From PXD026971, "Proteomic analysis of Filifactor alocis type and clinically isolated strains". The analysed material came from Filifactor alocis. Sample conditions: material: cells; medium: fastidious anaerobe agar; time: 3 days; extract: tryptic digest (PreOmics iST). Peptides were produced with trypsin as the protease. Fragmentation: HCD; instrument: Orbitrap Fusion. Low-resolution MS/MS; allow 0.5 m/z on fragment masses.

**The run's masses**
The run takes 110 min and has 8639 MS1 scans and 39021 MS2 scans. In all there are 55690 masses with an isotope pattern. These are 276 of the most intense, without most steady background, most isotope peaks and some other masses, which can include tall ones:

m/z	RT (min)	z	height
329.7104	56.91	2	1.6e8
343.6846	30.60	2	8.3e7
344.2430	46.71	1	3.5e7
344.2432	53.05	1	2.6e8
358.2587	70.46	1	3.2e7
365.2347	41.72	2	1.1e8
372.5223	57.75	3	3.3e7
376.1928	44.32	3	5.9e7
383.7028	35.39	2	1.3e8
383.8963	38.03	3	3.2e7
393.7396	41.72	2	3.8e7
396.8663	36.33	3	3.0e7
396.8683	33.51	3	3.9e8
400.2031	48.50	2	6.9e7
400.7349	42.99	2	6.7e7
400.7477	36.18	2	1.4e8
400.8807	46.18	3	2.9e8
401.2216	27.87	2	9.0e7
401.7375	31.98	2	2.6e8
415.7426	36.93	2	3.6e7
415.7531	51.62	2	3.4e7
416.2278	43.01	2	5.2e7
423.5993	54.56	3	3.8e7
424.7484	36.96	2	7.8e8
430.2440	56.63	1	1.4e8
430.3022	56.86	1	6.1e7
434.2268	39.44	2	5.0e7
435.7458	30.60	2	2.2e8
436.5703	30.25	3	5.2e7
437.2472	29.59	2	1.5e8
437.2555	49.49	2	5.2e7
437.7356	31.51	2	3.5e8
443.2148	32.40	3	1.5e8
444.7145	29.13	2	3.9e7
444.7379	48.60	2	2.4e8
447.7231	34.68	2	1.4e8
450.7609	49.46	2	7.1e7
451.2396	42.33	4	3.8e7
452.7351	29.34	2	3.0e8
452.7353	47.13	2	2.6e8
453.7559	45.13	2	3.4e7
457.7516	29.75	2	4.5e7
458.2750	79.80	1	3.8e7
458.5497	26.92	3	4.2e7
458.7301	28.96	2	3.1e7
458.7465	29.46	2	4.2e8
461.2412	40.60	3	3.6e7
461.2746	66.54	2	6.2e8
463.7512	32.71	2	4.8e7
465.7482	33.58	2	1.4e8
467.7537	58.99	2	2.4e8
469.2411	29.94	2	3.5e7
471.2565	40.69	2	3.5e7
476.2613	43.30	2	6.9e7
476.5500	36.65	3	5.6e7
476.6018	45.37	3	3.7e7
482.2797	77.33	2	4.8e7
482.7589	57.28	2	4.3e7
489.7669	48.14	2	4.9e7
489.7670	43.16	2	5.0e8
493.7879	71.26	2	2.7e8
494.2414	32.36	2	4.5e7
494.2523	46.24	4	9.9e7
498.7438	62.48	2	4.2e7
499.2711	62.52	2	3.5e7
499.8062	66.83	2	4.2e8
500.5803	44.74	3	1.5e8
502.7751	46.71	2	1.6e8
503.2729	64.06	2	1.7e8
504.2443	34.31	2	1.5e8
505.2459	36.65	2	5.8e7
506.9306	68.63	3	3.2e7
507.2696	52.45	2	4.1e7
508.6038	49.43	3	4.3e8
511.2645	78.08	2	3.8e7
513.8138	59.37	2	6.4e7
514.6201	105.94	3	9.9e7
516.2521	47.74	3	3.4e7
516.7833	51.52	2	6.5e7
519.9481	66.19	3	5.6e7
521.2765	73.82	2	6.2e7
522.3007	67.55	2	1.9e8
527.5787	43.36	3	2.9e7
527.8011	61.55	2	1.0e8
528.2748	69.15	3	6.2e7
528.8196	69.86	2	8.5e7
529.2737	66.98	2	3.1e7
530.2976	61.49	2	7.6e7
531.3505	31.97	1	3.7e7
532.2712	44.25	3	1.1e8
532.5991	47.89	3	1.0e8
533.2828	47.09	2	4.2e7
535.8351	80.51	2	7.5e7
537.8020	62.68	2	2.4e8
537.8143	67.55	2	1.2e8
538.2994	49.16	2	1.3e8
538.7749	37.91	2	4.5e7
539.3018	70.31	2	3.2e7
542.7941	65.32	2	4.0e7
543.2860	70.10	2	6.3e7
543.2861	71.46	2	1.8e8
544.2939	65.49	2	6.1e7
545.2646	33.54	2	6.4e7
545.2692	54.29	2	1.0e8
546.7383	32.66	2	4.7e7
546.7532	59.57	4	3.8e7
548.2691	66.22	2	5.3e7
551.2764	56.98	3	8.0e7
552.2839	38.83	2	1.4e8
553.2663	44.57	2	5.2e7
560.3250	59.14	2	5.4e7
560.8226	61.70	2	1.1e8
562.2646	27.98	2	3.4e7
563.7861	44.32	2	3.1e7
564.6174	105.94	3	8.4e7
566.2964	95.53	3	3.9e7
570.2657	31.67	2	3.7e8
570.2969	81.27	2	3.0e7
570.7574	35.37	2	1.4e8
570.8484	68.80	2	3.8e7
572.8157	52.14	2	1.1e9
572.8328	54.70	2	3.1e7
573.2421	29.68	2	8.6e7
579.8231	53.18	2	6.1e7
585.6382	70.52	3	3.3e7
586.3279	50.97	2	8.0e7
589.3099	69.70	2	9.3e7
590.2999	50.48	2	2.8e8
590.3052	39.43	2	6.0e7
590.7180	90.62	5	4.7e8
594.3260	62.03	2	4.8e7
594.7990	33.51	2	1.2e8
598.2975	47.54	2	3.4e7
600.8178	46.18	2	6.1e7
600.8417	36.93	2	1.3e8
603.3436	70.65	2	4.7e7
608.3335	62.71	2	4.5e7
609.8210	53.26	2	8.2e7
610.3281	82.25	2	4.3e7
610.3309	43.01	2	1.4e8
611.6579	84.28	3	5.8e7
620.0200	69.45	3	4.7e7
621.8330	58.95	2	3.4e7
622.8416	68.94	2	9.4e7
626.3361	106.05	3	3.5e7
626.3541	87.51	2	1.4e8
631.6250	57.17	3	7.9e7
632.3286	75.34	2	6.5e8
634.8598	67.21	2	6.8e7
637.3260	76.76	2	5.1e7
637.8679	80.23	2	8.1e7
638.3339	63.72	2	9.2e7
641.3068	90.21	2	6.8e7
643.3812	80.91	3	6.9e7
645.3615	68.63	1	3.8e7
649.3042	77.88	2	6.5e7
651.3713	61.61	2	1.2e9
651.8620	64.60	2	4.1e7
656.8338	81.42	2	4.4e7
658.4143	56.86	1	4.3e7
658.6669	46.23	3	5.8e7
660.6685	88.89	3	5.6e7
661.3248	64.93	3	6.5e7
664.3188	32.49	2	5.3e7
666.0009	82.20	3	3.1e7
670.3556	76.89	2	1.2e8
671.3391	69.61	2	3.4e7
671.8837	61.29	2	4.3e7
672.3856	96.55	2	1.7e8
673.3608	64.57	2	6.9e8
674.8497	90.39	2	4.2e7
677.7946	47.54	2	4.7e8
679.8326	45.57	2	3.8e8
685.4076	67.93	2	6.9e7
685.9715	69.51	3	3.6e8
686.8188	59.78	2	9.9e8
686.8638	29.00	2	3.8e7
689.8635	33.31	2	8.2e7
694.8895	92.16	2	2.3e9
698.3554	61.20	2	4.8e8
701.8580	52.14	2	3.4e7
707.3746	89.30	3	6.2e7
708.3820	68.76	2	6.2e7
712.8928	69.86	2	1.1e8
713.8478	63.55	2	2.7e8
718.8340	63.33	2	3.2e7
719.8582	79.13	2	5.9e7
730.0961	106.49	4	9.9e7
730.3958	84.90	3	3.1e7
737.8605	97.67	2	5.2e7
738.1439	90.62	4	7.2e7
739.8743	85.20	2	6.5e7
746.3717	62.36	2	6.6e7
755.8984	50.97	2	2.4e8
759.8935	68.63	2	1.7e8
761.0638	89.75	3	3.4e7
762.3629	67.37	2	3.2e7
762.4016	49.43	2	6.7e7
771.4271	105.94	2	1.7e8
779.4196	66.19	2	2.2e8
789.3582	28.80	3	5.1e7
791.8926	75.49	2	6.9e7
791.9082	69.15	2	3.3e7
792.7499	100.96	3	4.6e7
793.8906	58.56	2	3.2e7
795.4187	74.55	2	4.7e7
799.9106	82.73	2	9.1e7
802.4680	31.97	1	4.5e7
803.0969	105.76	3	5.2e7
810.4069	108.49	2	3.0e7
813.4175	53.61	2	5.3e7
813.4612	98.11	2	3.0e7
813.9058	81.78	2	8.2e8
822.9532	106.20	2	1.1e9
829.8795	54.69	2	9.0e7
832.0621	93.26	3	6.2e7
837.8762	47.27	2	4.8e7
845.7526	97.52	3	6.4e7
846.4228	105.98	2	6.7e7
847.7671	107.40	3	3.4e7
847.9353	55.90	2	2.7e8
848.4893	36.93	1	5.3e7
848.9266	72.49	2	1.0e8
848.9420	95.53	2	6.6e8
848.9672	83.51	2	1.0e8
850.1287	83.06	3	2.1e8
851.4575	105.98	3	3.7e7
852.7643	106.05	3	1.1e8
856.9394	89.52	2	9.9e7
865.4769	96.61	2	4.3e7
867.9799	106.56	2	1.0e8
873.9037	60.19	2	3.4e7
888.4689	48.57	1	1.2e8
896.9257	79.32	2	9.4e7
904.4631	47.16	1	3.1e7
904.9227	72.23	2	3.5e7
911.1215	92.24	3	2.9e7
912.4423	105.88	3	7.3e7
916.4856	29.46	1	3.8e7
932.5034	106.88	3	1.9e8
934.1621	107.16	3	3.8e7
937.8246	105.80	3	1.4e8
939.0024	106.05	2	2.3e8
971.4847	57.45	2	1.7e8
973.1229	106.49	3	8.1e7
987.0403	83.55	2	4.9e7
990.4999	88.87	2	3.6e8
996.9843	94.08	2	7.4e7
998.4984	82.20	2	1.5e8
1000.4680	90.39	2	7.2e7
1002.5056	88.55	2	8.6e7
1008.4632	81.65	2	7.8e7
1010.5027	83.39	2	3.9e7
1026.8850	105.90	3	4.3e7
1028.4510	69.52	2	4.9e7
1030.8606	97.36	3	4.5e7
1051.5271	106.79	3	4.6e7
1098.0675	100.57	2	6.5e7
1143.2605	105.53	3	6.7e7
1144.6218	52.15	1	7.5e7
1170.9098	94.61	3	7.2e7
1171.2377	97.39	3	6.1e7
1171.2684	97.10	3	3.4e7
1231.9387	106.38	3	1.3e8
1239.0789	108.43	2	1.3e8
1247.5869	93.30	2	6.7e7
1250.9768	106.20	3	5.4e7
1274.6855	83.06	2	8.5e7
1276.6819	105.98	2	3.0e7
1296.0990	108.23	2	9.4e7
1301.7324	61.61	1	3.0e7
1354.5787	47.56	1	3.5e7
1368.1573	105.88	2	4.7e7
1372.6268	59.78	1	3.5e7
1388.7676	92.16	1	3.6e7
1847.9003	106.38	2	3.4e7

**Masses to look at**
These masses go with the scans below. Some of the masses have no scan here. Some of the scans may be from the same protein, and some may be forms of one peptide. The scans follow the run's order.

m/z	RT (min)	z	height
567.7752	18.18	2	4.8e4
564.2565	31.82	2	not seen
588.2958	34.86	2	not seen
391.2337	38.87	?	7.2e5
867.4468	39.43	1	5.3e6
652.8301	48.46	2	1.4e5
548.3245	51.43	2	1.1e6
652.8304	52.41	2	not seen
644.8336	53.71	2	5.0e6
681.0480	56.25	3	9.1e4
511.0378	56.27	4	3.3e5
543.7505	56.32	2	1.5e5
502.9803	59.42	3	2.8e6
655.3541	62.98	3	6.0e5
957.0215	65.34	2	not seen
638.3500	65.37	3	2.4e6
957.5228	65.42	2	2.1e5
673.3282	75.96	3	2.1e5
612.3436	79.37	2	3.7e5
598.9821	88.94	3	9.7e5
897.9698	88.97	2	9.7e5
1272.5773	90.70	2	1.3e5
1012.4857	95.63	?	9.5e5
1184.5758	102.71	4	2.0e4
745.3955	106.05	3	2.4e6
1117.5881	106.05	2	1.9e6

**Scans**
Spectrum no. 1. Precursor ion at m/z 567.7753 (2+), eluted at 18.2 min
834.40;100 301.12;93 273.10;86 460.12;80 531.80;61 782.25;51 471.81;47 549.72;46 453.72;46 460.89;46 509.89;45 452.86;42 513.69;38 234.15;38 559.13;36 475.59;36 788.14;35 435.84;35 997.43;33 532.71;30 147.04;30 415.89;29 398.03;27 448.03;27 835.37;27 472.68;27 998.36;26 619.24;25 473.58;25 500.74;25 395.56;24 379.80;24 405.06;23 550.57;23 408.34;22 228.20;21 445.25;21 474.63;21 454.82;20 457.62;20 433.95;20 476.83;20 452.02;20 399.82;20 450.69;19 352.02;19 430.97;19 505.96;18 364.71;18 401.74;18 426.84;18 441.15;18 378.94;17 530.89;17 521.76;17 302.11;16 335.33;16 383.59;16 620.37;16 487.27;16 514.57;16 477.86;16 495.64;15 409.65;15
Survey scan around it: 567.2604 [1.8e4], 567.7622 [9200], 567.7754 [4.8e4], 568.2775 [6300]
Peak labels: y1 147.04, y2 234.15, a2 273.10, b2 301.12, b6 788.14, y7 834.40, y7 isotope 835.37, y8 997.43, y8 isotope 998.36
Peptide candidates:
1. HYTQEELSK	98%
From: ParB-like protein (HMPREF0389_01205, D6GSW8)

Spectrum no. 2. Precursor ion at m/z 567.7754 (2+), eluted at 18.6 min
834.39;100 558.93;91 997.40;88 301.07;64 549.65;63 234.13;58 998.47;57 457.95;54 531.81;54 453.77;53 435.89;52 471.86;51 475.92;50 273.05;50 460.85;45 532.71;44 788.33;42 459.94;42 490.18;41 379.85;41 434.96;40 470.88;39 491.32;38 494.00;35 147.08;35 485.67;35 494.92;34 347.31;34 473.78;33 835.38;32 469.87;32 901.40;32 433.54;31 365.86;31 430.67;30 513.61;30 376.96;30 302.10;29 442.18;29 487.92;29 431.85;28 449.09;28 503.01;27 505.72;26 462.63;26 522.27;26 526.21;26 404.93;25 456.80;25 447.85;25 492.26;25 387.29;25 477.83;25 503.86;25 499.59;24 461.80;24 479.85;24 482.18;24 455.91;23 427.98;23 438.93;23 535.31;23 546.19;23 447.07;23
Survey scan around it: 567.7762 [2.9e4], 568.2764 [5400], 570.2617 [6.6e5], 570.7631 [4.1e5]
The same precursor as scan 1 and at about the same time. Shared peaks include that scan's b2, b6, y1, y2, y7 and y8.
Peak labels: y1 147.08, y2 234.13, a2 273.05, b2 301.07, y3 347.31, parent-H2O++ 558.93, b6 788.33, y7 834.39, y7 isotope 835.38, b7 901.40, y8 997.40, y8 isotope 998.47
Peptide candidates:
1. HYTQEELSK	99%
From: ParB-like protein (HMPREF0389_01205, D6GSW8)

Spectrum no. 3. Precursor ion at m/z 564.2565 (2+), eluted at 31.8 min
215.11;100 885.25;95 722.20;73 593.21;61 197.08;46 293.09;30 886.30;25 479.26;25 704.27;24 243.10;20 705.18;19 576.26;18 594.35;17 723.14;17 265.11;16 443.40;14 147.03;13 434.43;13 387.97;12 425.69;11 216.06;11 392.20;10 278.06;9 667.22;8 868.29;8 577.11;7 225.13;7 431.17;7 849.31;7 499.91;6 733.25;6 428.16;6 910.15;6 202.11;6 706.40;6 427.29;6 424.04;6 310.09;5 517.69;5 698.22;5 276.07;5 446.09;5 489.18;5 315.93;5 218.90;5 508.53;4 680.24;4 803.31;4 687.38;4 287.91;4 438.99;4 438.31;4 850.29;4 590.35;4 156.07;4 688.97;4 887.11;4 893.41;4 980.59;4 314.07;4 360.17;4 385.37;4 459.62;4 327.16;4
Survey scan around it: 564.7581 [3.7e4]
Peak labels: y1 147.03, a2 215.11, b2-H2O 225.13, b2 243.10, y2 278.06, y3 392.20, y7++ 443.40, y4 479.26, y5-NH3 576.26, y5-NH3 isotope 577.11, y5 593.21, y5 isotope 594.35, y6-H2O 704.27, y6 722.20, y6 isotope 723.14, b7 850.29, y7-NH3 868.29, y7 885.25, y7 isotope 886.30
Peptide candidates:
1. EIYENSNMK	99%
From: DNA replication protein DnaC (HMPREF0389_01586, D6GTZ6)

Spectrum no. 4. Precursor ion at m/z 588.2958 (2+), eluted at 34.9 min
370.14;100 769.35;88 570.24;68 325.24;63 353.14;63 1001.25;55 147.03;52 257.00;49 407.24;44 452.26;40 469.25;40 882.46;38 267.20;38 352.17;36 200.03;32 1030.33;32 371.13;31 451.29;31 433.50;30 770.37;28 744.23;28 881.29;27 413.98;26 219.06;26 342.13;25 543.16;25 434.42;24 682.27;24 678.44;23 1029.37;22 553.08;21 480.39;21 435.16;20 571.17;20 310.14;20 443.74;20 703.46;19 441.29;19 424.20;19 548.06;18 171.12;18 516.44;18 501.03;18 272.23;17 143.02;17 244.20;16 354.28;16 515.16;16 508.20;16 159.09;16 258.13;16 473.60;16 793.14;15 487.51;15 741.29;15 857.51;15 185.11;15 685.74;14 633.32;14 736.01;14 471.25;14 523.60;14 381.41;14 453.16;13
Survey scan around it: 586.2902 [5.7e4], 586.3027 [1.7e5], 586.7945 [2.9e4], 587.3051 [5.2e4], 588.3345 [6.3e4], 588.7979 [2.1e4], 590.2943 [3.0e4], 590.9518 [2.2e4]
Peak labels: y1 147.03, imm W 159.09, y2 310.14, y3 407.24, b3 413.98, b4 543.16, y5 633.32, b6 769.35, b6 isotope 770.37, b8 1029.37
Peptide candidates:
1. AWREPEPYK	99%
From: Large ribosomal subunit protein uL6 (rplF, D6GQ57)

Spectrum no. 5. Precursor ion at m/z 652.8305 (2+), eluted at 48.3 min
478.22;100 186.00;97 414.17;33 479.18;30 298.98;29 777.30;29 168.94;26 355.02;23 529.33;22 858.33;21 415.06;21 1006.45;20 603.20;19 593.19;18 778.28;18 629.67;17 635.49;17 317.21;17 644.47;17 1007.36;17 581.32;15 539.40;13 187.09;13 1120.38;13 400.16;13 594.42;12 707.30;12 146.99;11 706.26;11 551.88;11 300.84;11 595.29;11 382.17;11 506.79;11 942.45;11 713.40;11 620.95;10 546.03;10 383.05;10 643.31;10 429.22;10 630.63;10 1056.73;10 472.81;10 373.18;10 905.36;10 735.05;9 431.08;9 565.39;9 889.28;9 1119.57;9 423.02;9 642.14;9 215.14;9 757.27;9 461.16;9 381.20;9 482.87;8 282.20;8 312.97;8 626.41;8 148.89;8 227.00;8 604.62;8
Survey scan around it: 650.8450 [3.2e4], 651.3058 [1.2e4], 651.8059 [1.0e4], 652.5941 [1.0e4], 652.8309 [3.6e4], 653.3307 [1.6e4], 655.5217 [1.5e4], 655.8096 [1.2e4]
Peak labels: y1 146.99, b2-NH3 168.94, b2 186.00, b3 298.98, y3 381.20, b4-H2O 382.17, b4 400.16, y4-NH3 461.16, y4 478.22, y4 isotope 479.18, b6-H2O 581.32, y5 593.19, y6 706.26, y7 777.30, y7 isotope 778.28, y8 905.36, y9 1006.45, y9 isotope 1007.36, y10 1119.57
Peptide candidates:
1. GQLTQAIDPSM[Oxidation]K	99%
From: Large ribosomal subunit protein uL6 (rplF, D6GQ57)

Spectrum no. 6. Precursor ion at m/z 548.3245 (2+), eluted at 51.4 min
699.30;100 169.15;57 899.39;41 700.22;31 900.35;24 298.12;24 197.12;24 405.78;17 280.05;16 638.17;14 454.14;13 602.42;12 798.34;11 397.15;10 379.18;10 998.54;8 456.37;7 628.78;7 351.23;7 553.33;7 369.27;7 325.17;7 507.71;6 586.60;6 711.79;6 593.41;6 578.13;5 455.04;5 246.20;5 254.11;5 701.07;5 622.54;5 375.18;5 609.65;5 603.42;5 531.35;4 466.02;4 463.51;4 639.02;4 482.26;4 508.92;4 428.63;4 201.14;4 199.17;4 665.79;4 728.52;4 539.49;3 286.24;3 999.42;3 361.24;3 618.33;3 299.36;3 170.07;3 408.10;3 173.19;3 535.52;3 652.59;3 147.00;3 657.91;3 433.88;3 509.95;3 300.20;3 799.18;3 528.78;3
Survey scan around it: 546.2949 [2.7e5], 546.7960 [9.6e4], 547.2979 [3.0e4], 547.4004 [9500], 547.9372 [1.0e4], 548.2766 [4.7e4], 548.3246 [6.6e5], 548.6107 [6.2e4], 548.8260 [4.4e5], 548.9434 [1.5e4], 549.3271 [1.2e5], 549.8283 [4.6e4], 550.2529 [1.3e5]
Peak labels: y1 147.00, a2 169.15, b2 197.12, y2 246.20, b3-H2O 280.05, b3 298.12, a4 369.27, y3 375.18, b4-H2O 379.18, b4 397.15, y5 531.35, y6 602.42, y6 isotope 603.42, y7 699.30, y7 isotope 700.22, y8 798.34, y8 isotope 799.18, y9 899.39, y9 isotope 900.35, y10 998.54, y10 isotope 999.42
Peptide candidates:
1. PVTVPAGVEVK	99%
From: Large ribosomal subunit protein uL6 (rplF, D6GQ57)

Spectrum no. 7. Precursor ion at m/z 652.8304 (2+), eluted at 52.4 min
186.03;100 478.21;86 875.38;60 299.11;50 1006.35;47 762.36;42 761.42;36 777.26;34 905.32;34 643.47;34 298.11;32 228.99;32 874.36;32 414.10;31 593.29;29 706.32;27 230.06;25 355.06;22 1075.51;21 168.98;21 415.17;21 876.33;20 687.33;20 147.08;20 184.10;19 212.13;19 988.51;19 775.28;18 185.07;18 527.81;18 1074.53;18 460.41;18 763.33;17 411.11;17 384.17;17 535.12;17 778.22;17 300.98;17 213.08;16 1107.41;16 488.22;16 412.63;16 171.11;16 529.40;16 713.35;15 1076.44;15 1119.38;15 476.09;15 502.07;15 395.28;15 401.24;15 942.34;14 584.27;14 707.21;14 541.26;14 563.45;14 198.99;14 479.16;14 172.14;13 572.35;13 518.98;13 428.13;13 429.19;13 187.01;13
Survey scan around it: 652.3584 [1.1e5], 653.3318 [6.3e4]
The same precursor as scan 5, but 4 min later. Shared peaks include that scan's y1, y4, y5, y6, y7, y8, y9 and y10.
Peak labels: y1 147.08, b2-NH3 168.98, b2 186.03, b3 299.11, y4 478.21, y4 isotope 479.16, y5 593.29, parent-H2O++ 643.47, y6 706.32, y6 isotope 707.21, y7 777.26, y7 isotope 778.22, y8 905.32, y9 1006.35, y10 1119.38
Peptide candidates:
1. GQLTQAIDPSM[Oxidation]K	99%
From: Large ribosomal subunit protein uL6 (rplF, D6GQ57)

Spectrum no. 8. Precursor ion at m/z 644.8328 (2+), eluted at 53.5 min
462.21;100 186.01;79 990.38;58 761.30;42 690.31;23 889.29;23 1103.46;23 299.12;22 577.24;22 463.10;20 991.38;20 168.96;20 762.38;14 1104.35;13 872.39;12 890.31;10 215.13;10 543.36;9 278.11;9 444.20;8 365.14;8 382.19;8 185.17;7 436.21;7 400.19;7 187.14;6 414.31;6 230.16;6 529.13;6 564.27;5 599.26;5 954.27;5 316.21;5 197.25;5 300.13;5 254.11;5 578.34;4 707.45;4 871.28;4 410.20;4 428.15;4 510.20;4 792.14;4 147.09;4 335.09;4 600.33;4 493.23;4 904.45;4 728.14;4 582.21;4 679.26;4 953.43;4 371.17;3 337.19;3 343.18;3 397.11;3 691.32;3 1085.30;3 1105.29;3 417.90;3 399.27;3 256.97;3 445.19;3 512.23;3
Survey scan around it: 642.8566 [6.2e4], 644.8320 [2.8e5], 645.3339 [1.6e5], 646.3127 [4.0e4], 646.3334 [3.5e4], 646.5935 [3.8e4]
Against scan 7, the neutral mass is about 16.00 Da lighter. Shared peaks include that scan's b2, b3 and y1. Moved by the same mass: that scan's y4 to 462.21, y5 to 577.24, y6 to 690.31, y7 to 761.30, y8 to 889.29.
Peak labels: y1 147.09, b2-NH3 168.96, b2 186.01, y2 278.11, b3 299.12, y3 365.14, b4-H2O 382.19, b4 400.19, y4-H2O 444.20, y4 462.21, y4 isotope 463.10, b5-H2O 510.20, y10-H2O++ 543.36, y5 577.24, y5 isotope 578.34, b6-NH3 582.21, b6 599.26, y6 690.31, y6 isotope 691.32, y7 761.30, y7 isotope 762.38, y8-NH3 872.39, y8 889.29, y8 isotope 890.31, y9 990.38, y9 isotope 991.38, y10 1103.46, y10 isotope 1104.35
Peptide candidates:
1. GQLTQAIDPSMK	99%
From: Large ribosomal subunit protein uL6 (rplF, D6GQ57)

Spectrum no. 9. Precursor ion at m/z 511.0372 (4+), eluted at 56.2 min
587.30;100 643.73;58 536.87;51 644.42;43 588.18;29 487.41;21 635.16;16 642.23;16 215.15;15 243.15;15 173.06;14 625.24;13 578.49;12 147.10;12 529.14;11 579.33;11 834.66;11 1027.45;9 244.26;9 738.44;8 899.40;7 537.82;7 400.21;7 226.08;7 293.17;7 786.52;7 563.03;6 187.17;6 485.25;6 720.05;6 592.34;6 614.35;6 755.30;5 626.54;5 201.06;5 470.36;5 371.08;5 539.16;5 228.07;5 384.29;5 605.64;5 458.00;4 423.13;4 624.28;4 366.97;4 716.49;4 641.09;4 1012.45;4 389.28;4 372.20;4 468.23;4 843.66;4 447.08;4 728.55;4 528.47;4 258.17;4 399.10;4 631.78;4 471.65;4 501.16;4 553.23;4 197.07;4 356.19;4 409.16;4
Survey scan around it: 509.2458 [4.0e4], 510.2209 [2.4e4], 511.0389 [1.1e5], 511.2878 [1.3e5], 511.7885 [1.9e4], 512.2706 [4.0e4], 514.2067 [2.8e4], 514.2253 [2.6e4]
Peak labels: y1 147.10, a2 215.15, b2 243.15, y2-NH3 258.17, b3 356.19, y3 389.28, b4 470.36, b9++ 485.25, y8++ 487.41, y9++ 536.87, y10-H2O++ 578.49, y10++ 587.30, b6-H2O 624.28, b6-NH3 625.24, y11-H2O++ or y11-NH3++ 635.16, b6 642.23, y11++ or y17+++ 643.73, y6 716.49, b7-NH3 738.44, b7 755.30, y14++ 786.52, y15-H2O++ 834.66, y15++ 843.66
Peptide candidates:
1. IEINDGILTVTRPTENKK	99%
From: Large ribosomal subunit protein uL6 (rplF, D6GQ57)

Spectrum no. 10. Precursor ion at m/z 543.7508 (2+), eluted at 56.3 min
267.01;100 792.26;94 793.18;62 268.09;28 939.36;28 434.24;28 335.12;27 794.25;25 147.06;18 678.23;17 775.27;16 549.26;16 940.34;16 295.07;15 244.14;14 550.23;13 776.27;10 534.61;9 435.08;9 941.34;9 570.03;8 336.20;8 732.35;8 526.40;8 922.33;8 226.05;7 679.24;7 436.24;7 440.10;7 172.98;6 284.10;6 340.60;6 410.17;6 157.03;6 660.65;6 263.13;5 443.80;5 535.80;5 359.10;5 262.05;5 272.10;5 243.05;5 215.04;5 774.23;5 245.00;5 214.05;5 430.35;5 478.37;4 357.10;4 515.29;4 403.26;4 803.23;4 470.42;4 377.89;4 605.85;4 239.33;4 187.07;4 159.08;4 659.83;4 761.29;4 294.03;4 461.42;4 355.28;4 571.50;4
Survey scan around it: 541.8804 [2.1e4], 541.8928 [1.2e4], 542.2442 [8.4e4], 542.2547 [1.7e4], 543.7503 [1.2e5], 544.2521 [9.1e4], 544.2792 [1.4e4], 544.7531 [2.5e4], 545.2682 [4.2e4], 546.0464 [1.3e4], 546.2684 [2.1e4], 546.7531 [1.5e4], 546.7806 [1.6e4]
Peak labels: none made
Peptide candidates: no confident match

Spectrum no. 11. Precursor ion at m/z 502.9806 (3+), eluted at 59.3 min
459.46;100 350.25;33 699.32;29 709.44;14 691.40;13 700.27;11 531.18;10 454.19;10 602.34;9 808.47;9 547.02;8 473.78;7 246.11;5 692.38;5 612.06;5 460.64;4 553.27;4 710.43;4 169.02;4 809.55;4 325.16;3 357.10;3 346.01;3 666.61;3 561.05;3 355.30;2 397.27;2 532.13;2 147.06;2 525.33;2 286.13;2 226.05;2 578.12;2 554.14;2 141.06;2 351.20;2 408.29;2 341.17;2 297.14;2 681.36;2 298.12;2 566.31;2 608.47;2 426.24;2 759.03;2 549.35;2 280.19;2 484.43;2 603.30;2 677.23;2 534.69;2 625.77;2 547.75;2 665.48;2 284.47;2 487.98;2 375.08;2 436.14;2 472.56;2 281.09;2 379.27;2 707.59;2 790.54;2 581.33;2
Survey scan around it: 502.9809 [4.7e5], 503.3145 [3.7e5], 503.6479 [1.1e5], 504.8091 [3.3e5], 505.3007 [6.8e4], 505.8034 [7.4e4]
Against scan 6, this peptide measures about 411.29 Da heavier. The peaks in common include that scan's y1, y2, y5, y6 and y7. Shifted by that mass: scan 6's b3 to 709.44 (b7 here), b4 to 808.47 (b8 here).
Peak labels: y1 147.06, y2 246.11, y7++ 350.25, b7++ 355.30, y14-H2O+++ 459.46, y5 531.18, y5 isotope 532.13, y6 602.34, y6 isotope 603.30, b7-H2O 691.40, y7 699.32, y7 isotope 700.27, b7 709.44, b7 isotope 710.43, b8 808.47, b8 isotope 809.55
Peptide candidates:
1. IGLKPVTVPAGVEVK	99%
From: Large ribosomal subunit protein uL6 (rplF, D6GQ57)

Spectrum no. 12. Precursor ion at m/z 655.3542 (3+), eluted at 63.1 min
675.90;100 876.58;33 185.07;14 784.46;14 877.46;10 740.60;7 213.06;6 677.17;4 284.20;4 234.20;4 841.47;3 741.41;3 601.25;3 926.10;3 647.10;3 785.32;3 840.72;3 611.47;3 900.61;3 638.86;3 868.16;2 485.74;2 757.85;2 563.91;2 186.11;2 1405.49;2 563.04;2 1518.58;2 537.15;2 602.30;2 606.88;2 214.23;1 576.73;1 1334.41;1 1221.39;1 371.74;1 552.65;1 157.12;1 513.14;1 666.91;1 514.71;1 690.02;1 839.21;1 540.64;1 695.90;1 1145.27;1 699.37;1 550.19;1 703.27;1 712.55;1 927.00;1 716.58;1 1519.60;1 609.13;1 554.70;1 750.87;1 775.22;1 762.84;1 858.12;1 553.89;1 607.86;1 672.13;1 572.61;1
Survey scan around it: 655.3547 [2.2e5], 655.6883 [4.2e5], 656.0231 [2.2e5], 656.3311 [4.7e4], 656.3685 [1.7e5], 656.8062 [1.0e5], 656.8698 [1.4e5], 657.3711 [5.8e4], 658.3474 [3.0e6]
Peak labels: none made
Peptide candidates: no reliable match

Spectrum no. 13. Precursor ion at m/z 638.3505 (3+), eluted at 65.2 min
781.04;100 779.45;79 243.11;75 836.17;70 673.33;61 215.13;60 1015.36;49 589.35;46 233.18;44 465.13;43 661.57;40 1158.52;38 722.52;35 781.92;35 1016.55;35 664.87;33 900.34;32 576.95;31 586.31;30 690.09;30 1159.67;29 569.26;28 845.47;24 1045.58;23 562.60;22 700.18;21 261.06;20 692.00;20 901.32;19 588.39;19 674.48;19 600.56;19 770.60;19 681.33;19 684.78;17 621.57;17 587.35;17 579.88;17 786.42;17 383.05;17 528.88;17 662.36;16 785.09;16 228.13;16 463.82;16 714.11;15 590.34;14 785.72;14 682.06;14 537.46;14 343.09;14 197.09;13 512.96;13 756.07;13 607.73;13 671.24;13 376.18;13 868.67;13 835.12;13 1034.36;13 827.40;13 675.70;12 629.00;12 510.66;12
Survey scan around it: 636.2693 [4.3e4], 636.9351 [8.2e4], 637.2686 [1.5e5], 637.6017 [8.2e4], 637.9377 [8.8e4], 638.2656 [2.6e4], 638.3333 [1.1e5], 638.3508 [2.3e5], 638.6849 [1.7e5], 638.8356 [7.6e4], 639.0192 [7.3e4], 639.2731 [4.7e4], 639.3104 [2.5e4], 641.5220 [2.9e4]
Relative to scan 9, this peptide measures about 128.09 Da lighter. Shared peaks include scan 9's b2. Moved by the same mass, divided by the ion's charge: that scan's y3 to 261.06 (y2 here), y6 to 588.39 (y5 here), y14++ to 722.52 (y13++ here), y15++ to 779.45 (y14++ here).
Peak labels: a2 215.13, b2 243.11, y2 261.06, y10++ 579.88, y5 588.39, y12++ 664.87, y13++ 722.52, y14++ 779.45, y15++ 836.17, y7 845.47, b8 868.67, y16++ 900.34, y9 1045.58, y10 1158.52, y10 isotope 1159.67
Peptide candidates:
1. IEINDGILTVTRPTENK	99%
From: Large ribosomal subunit protein uL6 (rplF, D6GQ57)

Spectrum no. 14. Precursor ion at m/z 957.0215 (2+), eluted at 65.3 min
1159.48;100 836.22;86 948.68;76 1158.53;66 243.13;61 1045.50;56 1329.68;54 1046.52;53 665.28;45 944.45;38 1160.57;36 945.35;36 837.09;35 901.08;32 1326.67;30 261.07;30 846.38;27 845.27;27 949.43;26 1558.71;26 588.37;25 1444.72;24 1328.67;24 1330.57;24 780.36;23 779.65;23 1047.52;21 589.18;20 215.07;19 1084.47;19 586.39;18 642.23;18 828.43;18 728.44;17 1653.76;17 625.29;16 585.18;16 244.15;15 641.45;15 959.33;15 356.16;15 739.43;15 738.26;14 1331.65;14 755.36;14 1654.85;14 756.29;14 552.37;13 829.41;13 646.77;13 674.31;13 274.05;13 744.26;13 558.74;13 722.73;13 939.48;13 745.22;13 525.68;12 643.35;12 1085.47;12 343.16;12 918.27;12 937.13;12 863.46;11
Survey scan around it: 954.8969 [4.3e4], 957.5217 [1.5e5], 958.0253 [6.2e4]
The same neutral mass as scan 13, at another charge and at about the same time. Shared peaks include scan 13's y2, y5, y7, y9, y10, y12++, y14++ and y15++.
Peak labels: a2 215.07, b2 243.13, y2 261.07, b3 356.16, b5 585.18, y5 588.37, b6-NH3 625.29, b6 642.23, y12++ 665.28, b7-NH3 738.26, y6 744.26, b7 755.36, y14++ 779.65, y7-NH3 828.43, y15++ 836.22, y7 845.27, y8 944.45, y9 1045.50, y10 1158.53, y12 1328.67
Peptide candidates:
1. IEINDGILTVTRPTENK	99%
From: Large ribosomal subunit protein uL6 (rplF, D6GQ57)

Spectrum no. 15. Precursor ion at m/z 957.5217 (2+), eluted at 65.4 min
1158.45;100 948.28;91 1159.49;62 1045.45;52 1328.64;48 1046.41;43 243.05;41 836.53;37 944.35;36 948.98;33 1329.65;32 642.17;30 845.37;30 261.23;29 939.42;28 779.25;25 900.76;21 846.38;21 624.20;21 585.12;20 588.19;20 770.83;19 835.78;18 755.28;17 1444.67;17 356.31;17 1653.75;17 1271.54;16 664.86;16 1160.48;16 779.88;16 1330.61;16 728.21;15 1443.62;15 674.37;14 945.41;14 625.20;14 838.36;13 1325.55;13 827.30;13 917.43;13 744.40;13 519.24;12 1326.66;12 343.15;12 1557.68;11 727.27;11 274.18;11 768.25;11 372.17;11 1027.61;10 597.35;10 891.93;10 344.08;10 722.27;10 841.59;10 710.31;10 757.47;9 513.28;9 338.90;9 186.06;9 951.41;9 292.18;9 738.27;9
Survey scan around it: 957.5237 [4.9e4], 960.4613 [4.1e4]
Peak labels: b2 243.05, y3-H2O 372.17, b5 585.12, y5 588.19, b6-H2O 624.20, b6 642.17, y12++ 664.86, y13++ 722.27, a7 or y6-NH3 727.27, b7-NH3 738.27, y6 744.40, b7 755.28, y14++ 779.25, y15++ 835.78, y7 845.37, y8 944.35, y8 isotope 945.41, parent-H2O++ 948.28, parent-NH3++ 948.98, b9-H2O 951.41, y9 1045.45, y9 isotope 1046.41, y10 1158.45, y10 isotope 1159.49, y11 1271.54, b12 1325.55, b12 isotope 1326.66, y12 1328.64, y12 isotope 1329.65, y13 1443.62, y14 1557.68, y15-NH3 1653.75
Peptide candidates:
1. IEINDGILTVTRPTENK at M+1	99%
From: Large ribosomal subunit protein uL6 (rplF, D6GQ57)

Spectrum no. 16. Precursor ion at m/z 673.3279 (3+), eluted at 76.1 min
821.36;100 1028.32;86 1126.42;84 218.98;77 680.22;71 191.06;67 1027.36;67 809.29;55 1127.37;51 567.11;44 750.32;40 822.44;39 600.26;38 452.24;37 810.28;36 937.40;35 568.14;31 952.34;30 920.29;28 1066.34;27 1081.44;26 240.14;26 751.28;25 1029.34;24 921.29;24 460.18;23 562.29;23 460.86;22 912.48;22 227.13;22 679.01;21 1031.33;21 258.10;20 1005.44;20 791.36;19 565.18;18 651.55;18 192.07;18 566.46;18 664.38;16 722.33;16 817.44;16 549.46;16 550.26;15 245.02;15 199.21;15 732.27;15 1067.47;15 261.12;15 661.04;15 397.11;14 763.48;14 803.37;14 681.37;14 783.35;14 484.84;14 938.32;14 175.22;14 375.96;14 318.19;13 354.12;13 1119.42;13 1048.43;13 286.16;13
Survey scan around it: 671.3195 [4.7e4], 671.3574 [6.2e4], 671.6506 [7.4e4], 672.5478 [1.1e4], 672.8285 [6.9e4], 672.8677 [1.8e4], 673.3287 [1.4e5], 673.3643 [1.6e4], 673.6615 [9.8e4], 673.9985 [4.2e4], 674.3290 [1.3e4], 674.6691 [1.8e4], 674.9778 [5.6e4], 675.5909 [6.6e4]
Peak labels: b2 227.13, y3 452.24, b5-H2O 562.29, y4 567.11, y5 680.22, y5 isotope 681.37, a7 722.33, b7-H2O 732.27, b7 750.32, b7 isotope 751.28, b8-H2O 803.37, y6 809.29, y6 isotope 810.28, b8 821.36, b8 isotope 822.44, y7-NH3 920.29, y7 937.40, y7 isotope 938.32, b9 952.34, y8-H2O 1048.43, y8 1066.34, y8 isotope 1067.47, b10 1081.44
Peptide candidates:
1. LLHTDVAAMEQELDNYR	99%
From: DNA replication protein DnaC (HMPREF0389_01586, D6GTZ6)

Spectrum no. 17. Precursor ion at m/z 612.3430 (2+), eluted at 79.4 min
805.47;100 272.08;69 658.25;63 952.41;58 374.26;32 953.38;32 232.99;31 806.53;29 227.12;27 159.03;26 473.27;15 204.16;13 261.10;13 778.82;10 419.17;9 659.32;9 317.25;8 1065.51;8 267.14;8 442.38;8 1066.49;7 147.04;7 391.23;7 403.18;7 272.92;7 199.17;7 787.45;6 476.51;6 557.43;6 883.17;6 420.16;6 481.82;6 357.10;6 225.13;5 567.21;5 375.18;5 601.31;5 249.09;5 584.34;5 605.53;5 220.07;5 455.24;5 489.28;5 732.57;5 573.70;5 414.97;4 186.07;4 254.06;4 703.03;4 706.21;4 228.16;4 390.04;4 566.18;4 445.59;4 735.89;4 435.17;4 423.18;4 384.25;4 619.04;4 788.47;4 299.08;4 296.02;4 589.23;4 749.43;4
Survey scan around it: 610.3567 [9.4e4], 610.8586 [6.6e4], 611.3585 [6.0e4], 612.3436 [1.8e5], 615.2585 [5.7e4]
Peak labels: y1 147.04, b2 159.03, y2-H2O 186.07, y2 204.16, b3-H2O 254.06, b3 272.08, y3-H2O 299.08, y3 317.25, y4-NH3 357.10, y4 374.26, y4 isotope 375.18, a4 391.23, b4 419.17, y5-H2O 455.24, y5 473.27, b5 566.18, y6-NH3 584.34, y6 601.31, y7 658.25, y7 isotope 659.32, y8 805.47, y8 isotope 806.53, y9 952.41, y9 isotope 953.38, y10 1065.51
Peptide candidates:
1. SALFFGQVGLGK	99%
From: DNA replication protein DnaC (HMPREF0389_01586, D6GTZ6)

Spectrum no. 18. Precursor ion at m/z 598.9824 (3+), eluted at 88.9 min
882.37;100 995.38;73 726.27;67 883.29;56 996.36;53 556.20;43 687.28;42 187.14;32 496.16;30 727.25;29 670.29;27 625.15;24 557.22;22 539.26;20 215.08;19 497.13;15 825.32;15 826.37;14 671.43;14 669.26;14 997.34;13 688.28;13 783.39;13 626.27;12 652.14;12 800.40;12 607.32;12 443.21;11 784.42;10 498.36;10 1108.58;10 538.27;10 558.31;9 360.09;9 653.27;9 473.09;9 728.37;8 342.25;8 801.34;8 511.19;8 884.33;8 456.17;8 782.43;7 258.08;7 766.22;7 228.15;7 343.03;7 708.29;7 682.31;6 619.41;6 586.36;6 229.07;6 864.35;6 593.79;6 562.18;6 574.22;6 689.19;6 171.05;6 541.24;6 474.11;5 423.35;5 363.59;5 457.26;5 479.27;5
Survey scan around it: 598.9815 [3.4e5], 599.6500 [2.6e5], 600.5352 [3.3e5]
Peak labels: a2 187.14, b2 215.08, y2-H2O 258.08, y6++ 363.59, y4 496.16, b5-H2O 538.27, b5-NH3 539.26, b5 556.20, y5 625.15, y5 isotope 626.27, b6-H2O 669.26, b6 687.28, b6 isotope 688.28, y6-H2O 708.29, y6 726.27, y6 isotope 727.25, b7-NH3 783.39, b7 800.40, y7 825.32, y8-H2O 864.35, y8 882.37, y8 isotope 883.29, y9 995.38, y9 isotope 996.36, y10 1108.58
Peptide candidates:
1. TLINNMIIGVTEGYEK	99%
From: Large ribosomal subunit protein uL6 (rplF, D6GQ57)

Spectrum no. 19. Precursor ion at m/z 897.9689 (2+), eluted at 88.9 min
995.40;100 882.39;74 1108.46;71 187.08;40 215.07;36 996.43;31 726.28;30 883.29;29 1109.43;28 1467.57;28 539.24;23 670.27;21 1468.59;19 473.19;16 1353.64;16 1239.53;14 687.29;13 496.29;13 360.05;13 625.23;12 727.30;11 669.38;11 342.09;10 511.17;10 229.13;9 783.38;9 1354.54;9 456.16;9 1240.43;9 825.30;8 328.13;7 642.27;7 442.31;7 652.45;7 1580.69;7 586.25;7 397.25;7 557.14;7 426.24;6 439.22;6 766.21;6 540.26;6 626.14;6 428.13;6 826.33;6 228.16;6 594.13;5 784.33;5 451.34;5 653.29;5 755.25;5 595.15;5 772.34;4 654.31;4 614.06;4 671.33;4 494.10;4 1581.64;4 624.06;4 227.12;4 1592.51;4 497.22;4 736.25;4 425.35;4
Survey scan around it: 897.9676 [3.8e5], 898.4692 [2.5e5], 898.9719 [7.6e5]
Same neutral mass as scan 18, in a different charge state and at about the same time. Shared peaks include that scan's b6, y4, y5, y6, y7, y8, y9 and y10.
Peak labels: a2 187.08, b2 215.07, b3 328.13, y3 439.22, b4 442.31, y4 496.29, y4 isotope 497.22, b5-NH3 539.24, b5-NH3 isotope 540.26, y5 625.23, y5 isotope 626.14, b6-H2O 669.38, b6-NH3 670.27, b6-NH3 isotope 671.33, b6 687.29, y6 726.28, y6 isotope 727.30, a7 772.34, b7-NH3 783.38, b7-NH3 isotope 784.33, y7 825.30, y8 882.39, y8 isotope 883.29, y9 995.40, y9 isotope 996.43, y10 1108.46, y10 isotope 1109.43, y11 1239.53, y11 isotope 1240.43, y12 1353.64, y12 isotope 1354.54, y13 1467.57, y13 isotope 1468.59, y14 1580.69, y14 isotope 1581.64
Peptide candidates:
1. TLINNMIIGVTEGYEK	99%
From: Large ribosomal subunit protein uL6 (rplF, D6GQ57)

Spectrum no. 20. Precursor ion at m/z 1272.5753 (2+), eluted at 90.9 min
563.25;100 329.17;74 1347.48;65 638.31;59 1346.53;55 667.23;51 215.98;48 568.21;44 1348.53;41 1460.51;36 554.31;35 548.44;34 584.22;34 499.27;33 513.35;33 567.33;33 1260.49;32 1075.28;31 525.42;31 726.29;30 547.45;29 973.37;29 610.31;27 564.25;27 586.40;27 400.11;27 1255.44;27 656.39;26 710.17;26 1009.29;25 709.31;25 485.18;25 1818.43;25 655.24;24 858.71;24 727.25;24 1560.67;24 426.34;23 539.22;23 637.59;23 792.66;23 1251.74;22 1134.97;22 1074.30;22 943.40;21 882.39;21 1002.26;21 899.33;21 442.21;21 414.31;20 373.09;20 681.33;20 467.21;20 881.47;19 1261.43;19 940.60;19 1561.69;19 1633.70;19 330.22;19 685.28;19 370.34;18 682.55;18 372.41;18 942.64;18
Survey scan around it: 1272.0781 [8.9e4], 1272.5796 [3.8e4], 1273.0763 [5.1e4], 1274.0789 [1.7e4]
Peak labels: none made
Peptide candidates: unidentified

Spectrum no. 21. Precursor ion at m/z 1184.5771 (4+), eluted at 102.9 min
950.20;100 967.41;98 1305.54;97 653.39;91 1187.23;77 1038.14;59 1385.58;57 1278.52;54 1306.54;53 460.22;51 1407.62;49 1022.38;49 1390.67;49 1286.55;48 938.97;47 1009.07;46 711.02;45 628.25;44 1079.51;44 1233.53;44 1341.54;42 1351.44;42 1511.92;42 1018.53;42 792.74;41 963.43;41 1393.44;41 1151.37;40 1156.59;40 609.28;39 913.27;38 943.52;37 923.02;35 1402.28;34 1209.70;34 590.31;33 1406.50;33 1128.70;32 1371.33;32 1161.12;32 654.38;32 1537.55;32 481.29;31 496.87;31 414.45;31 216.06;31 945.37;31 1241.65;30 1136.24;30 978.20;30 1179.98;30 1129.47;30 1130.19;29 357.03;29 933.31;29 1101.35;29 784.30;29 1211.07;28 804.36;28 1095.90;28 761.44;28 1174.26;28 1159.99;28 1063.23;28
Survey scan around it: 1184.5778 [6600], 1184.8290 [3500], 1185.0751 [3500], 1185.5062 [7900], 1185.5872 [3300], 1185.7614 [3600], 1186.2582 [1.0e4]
Peak labels: none made
Peptide candidates: no reliable match

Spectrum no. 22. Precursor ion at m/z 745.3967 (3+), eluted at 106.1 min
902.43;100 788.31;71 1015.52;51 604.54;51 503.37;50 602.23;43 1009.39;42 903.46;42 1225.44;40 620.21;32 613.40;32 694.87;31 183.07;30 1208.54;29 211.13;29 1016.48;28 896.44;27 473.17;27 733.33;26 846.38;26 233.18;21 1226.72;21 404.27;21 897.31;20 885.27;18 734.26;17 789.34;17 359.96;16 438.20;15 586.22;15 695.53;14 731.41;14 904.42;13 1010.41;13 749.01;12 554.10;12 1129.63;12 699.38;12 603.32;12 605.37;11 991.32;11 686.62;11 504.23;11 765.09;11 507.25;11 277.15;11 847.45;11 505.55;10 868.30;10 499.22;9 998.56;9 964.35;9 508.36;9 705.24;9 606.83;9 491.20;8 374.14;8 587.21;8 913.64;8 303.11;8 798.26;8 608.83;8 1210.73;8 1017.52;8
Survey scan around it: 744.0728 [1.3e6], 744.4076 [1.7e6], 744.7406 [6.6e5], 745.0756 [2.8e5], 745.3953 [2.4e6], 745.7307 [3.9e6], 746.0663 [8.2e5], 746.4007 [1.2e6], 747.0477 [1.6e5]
Peak labels: a2 233.18, y2 303.11, y3 404.27, b4-H2O 473.17, b4 491.20, y4 503.37, y4 isotope 504.23, b9++ 554.10, y5 602.23, y5 isotope 603.32, y11-H2O++ 604.54, y11++ 613.40, b5 620.21, y12++ 694.87, y6 731.41, b6 733.33, y7 788.31, y7 isotope 789.34, b7 846.38, b7 isotope 847.45, y8 902.43, y8 isotope 903.46, b8 1009.39, b8 isotope 1010.41, y9 1015.52, y9 isotope 1016.48, y11 1225.44
Peptide candidates:
1. IFDDEILYPLLNGEVVTQR	99%
From: DNA replication protein DnaC (HMPREF0389_01586, D6GTZ6)

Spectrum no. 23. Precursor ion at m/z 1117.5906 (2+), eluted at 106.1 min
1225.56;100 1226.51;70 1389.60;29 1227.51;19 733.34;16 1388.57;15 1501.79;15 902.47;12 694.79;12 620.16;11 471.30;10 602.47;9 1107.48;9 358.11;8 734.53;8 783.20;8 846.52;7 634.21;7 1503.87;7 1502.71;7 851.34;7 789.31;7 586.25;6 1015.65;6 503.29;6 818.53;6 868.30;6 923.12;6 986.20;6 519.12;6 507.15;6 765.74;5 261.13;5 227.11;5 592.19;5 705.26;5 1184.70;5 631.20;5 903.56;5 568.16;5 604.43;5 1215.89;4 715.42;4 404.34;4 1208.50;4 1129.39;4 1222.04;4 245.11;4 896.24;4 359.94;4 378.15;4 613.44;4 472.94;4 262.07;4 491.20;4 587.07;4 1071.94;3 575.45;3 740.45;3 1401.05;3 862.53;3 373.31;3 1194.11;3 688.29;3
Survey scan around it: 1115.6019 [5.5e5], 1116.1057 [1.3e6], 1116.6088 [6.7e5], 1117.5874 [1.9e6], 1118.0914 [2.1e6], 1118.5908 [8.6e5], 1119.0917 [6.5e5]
Same neutral mass as scan 22, in a different charge state and at about the same time. The peaks in common include that scan's y3, y4, y5, y8, y9, y11, y11++ and y12++.
Peak labels: b2 261.13, b3-H2O 358.11, y3 404.34, b4 491.20, y4 503.29, a5 592.19, y5 602.47, y11++ 613.44, b5 620.16, y12++ 694.79, a6 705.26, b6-H2O 715.42, b6 733.34, b6 isotope 734.53, a7 818.53, b7 846.52, y8 902.47, y8 isotope 903.56, y9 1015.65, y11 1225.56, y11 isotope 1226.51, y12 1388.57, y13 1501.79, y13 isotope 1502.71, b13 1503.87
Peptide candidates:
1. IFDDEILYPLLNGEVVTQR	99%
From: DNA replication protein DnaC (HMPREF0389_01586, D6GTZ6)

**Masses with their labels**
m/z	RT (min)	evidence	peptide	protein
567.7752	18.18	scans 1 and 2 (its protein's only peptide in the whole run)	HYTQEELSK	ParB-like protein (D6GSW8) (rests on one peptide)
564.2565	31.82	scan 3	EIYENSNMK	DNA replication protein DnaC (D6GTZ6)
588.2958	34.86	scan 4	AWREPEPYK	rplF
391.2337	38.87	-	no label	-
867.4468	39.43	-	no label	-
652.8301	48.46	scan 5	GQLTQAIDPSM[Oxidation]K	rplF
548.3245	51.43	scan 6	PVTVPAGVEVK	rplF
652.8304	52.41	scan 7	GQLTQAIDPSM[Oxidation]K	rplF
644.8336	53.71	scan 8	GQLTQAIDPSMK	rplF
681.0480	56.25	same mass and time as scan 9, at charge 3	IEINDGILTVTRPTENKK	rplF
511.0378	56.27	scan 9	IEINDGILTVTRPTENKK	rplF
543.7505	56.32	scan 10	no label	-
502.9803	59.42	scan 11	IGLKPVTVPAGVEVK	rplF
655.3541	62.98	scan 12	no label	-
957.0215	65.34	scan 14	IEINDGILTVTRPTENK	rplF
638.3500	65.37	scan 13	IEINDGILTVTRPTENK	rplF
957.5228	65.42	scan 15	IEINDGILTVTRPTENK at M+1	rplF
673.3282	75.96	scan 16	LLHTDVAAMEQELDNYR	DNA replication protein DnaC (D6GTZ6)
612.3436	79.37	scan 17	SALFFGQVGLGK	DNA replication protein DnaC (D6GTZ6)
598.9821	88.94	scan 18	TLINNMIIGVTEGYEK	rplF
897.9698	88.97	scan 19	TLINNMIIGVTEGYEK	rplF
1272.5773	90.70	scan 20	no label	-
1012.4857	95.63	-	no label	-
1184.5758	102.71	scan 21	no label	-
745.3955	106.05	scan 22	IFDDEILYPLLNGEVVTQR	DNA replication protein DnaC (D6GTZ6)
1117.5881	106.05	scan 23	IFDDEILYPLLNGEVVTQR	DNA replication protein DnaC (D6GTZ6)

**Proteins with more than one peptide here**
- Scans 3, 16, 17, 22 and 23: 4 peptides of DNA replication protein DnaC (HMPREF0389_01586, D6GTZ6). These scans cover residues 53-69, 121-129, 144-162 and 185-196 of its 330 residues.
- Scans 4, 5, 6, 7, 8, 9, 11, 13, 14, 15, 18 and 19: 7 peptides of Large ribosomal subunit protein uL6 (rplF, D6GQ57). These scans cover residues 4-18, 32-61, 71-86 and 151-159 of its 180 residues.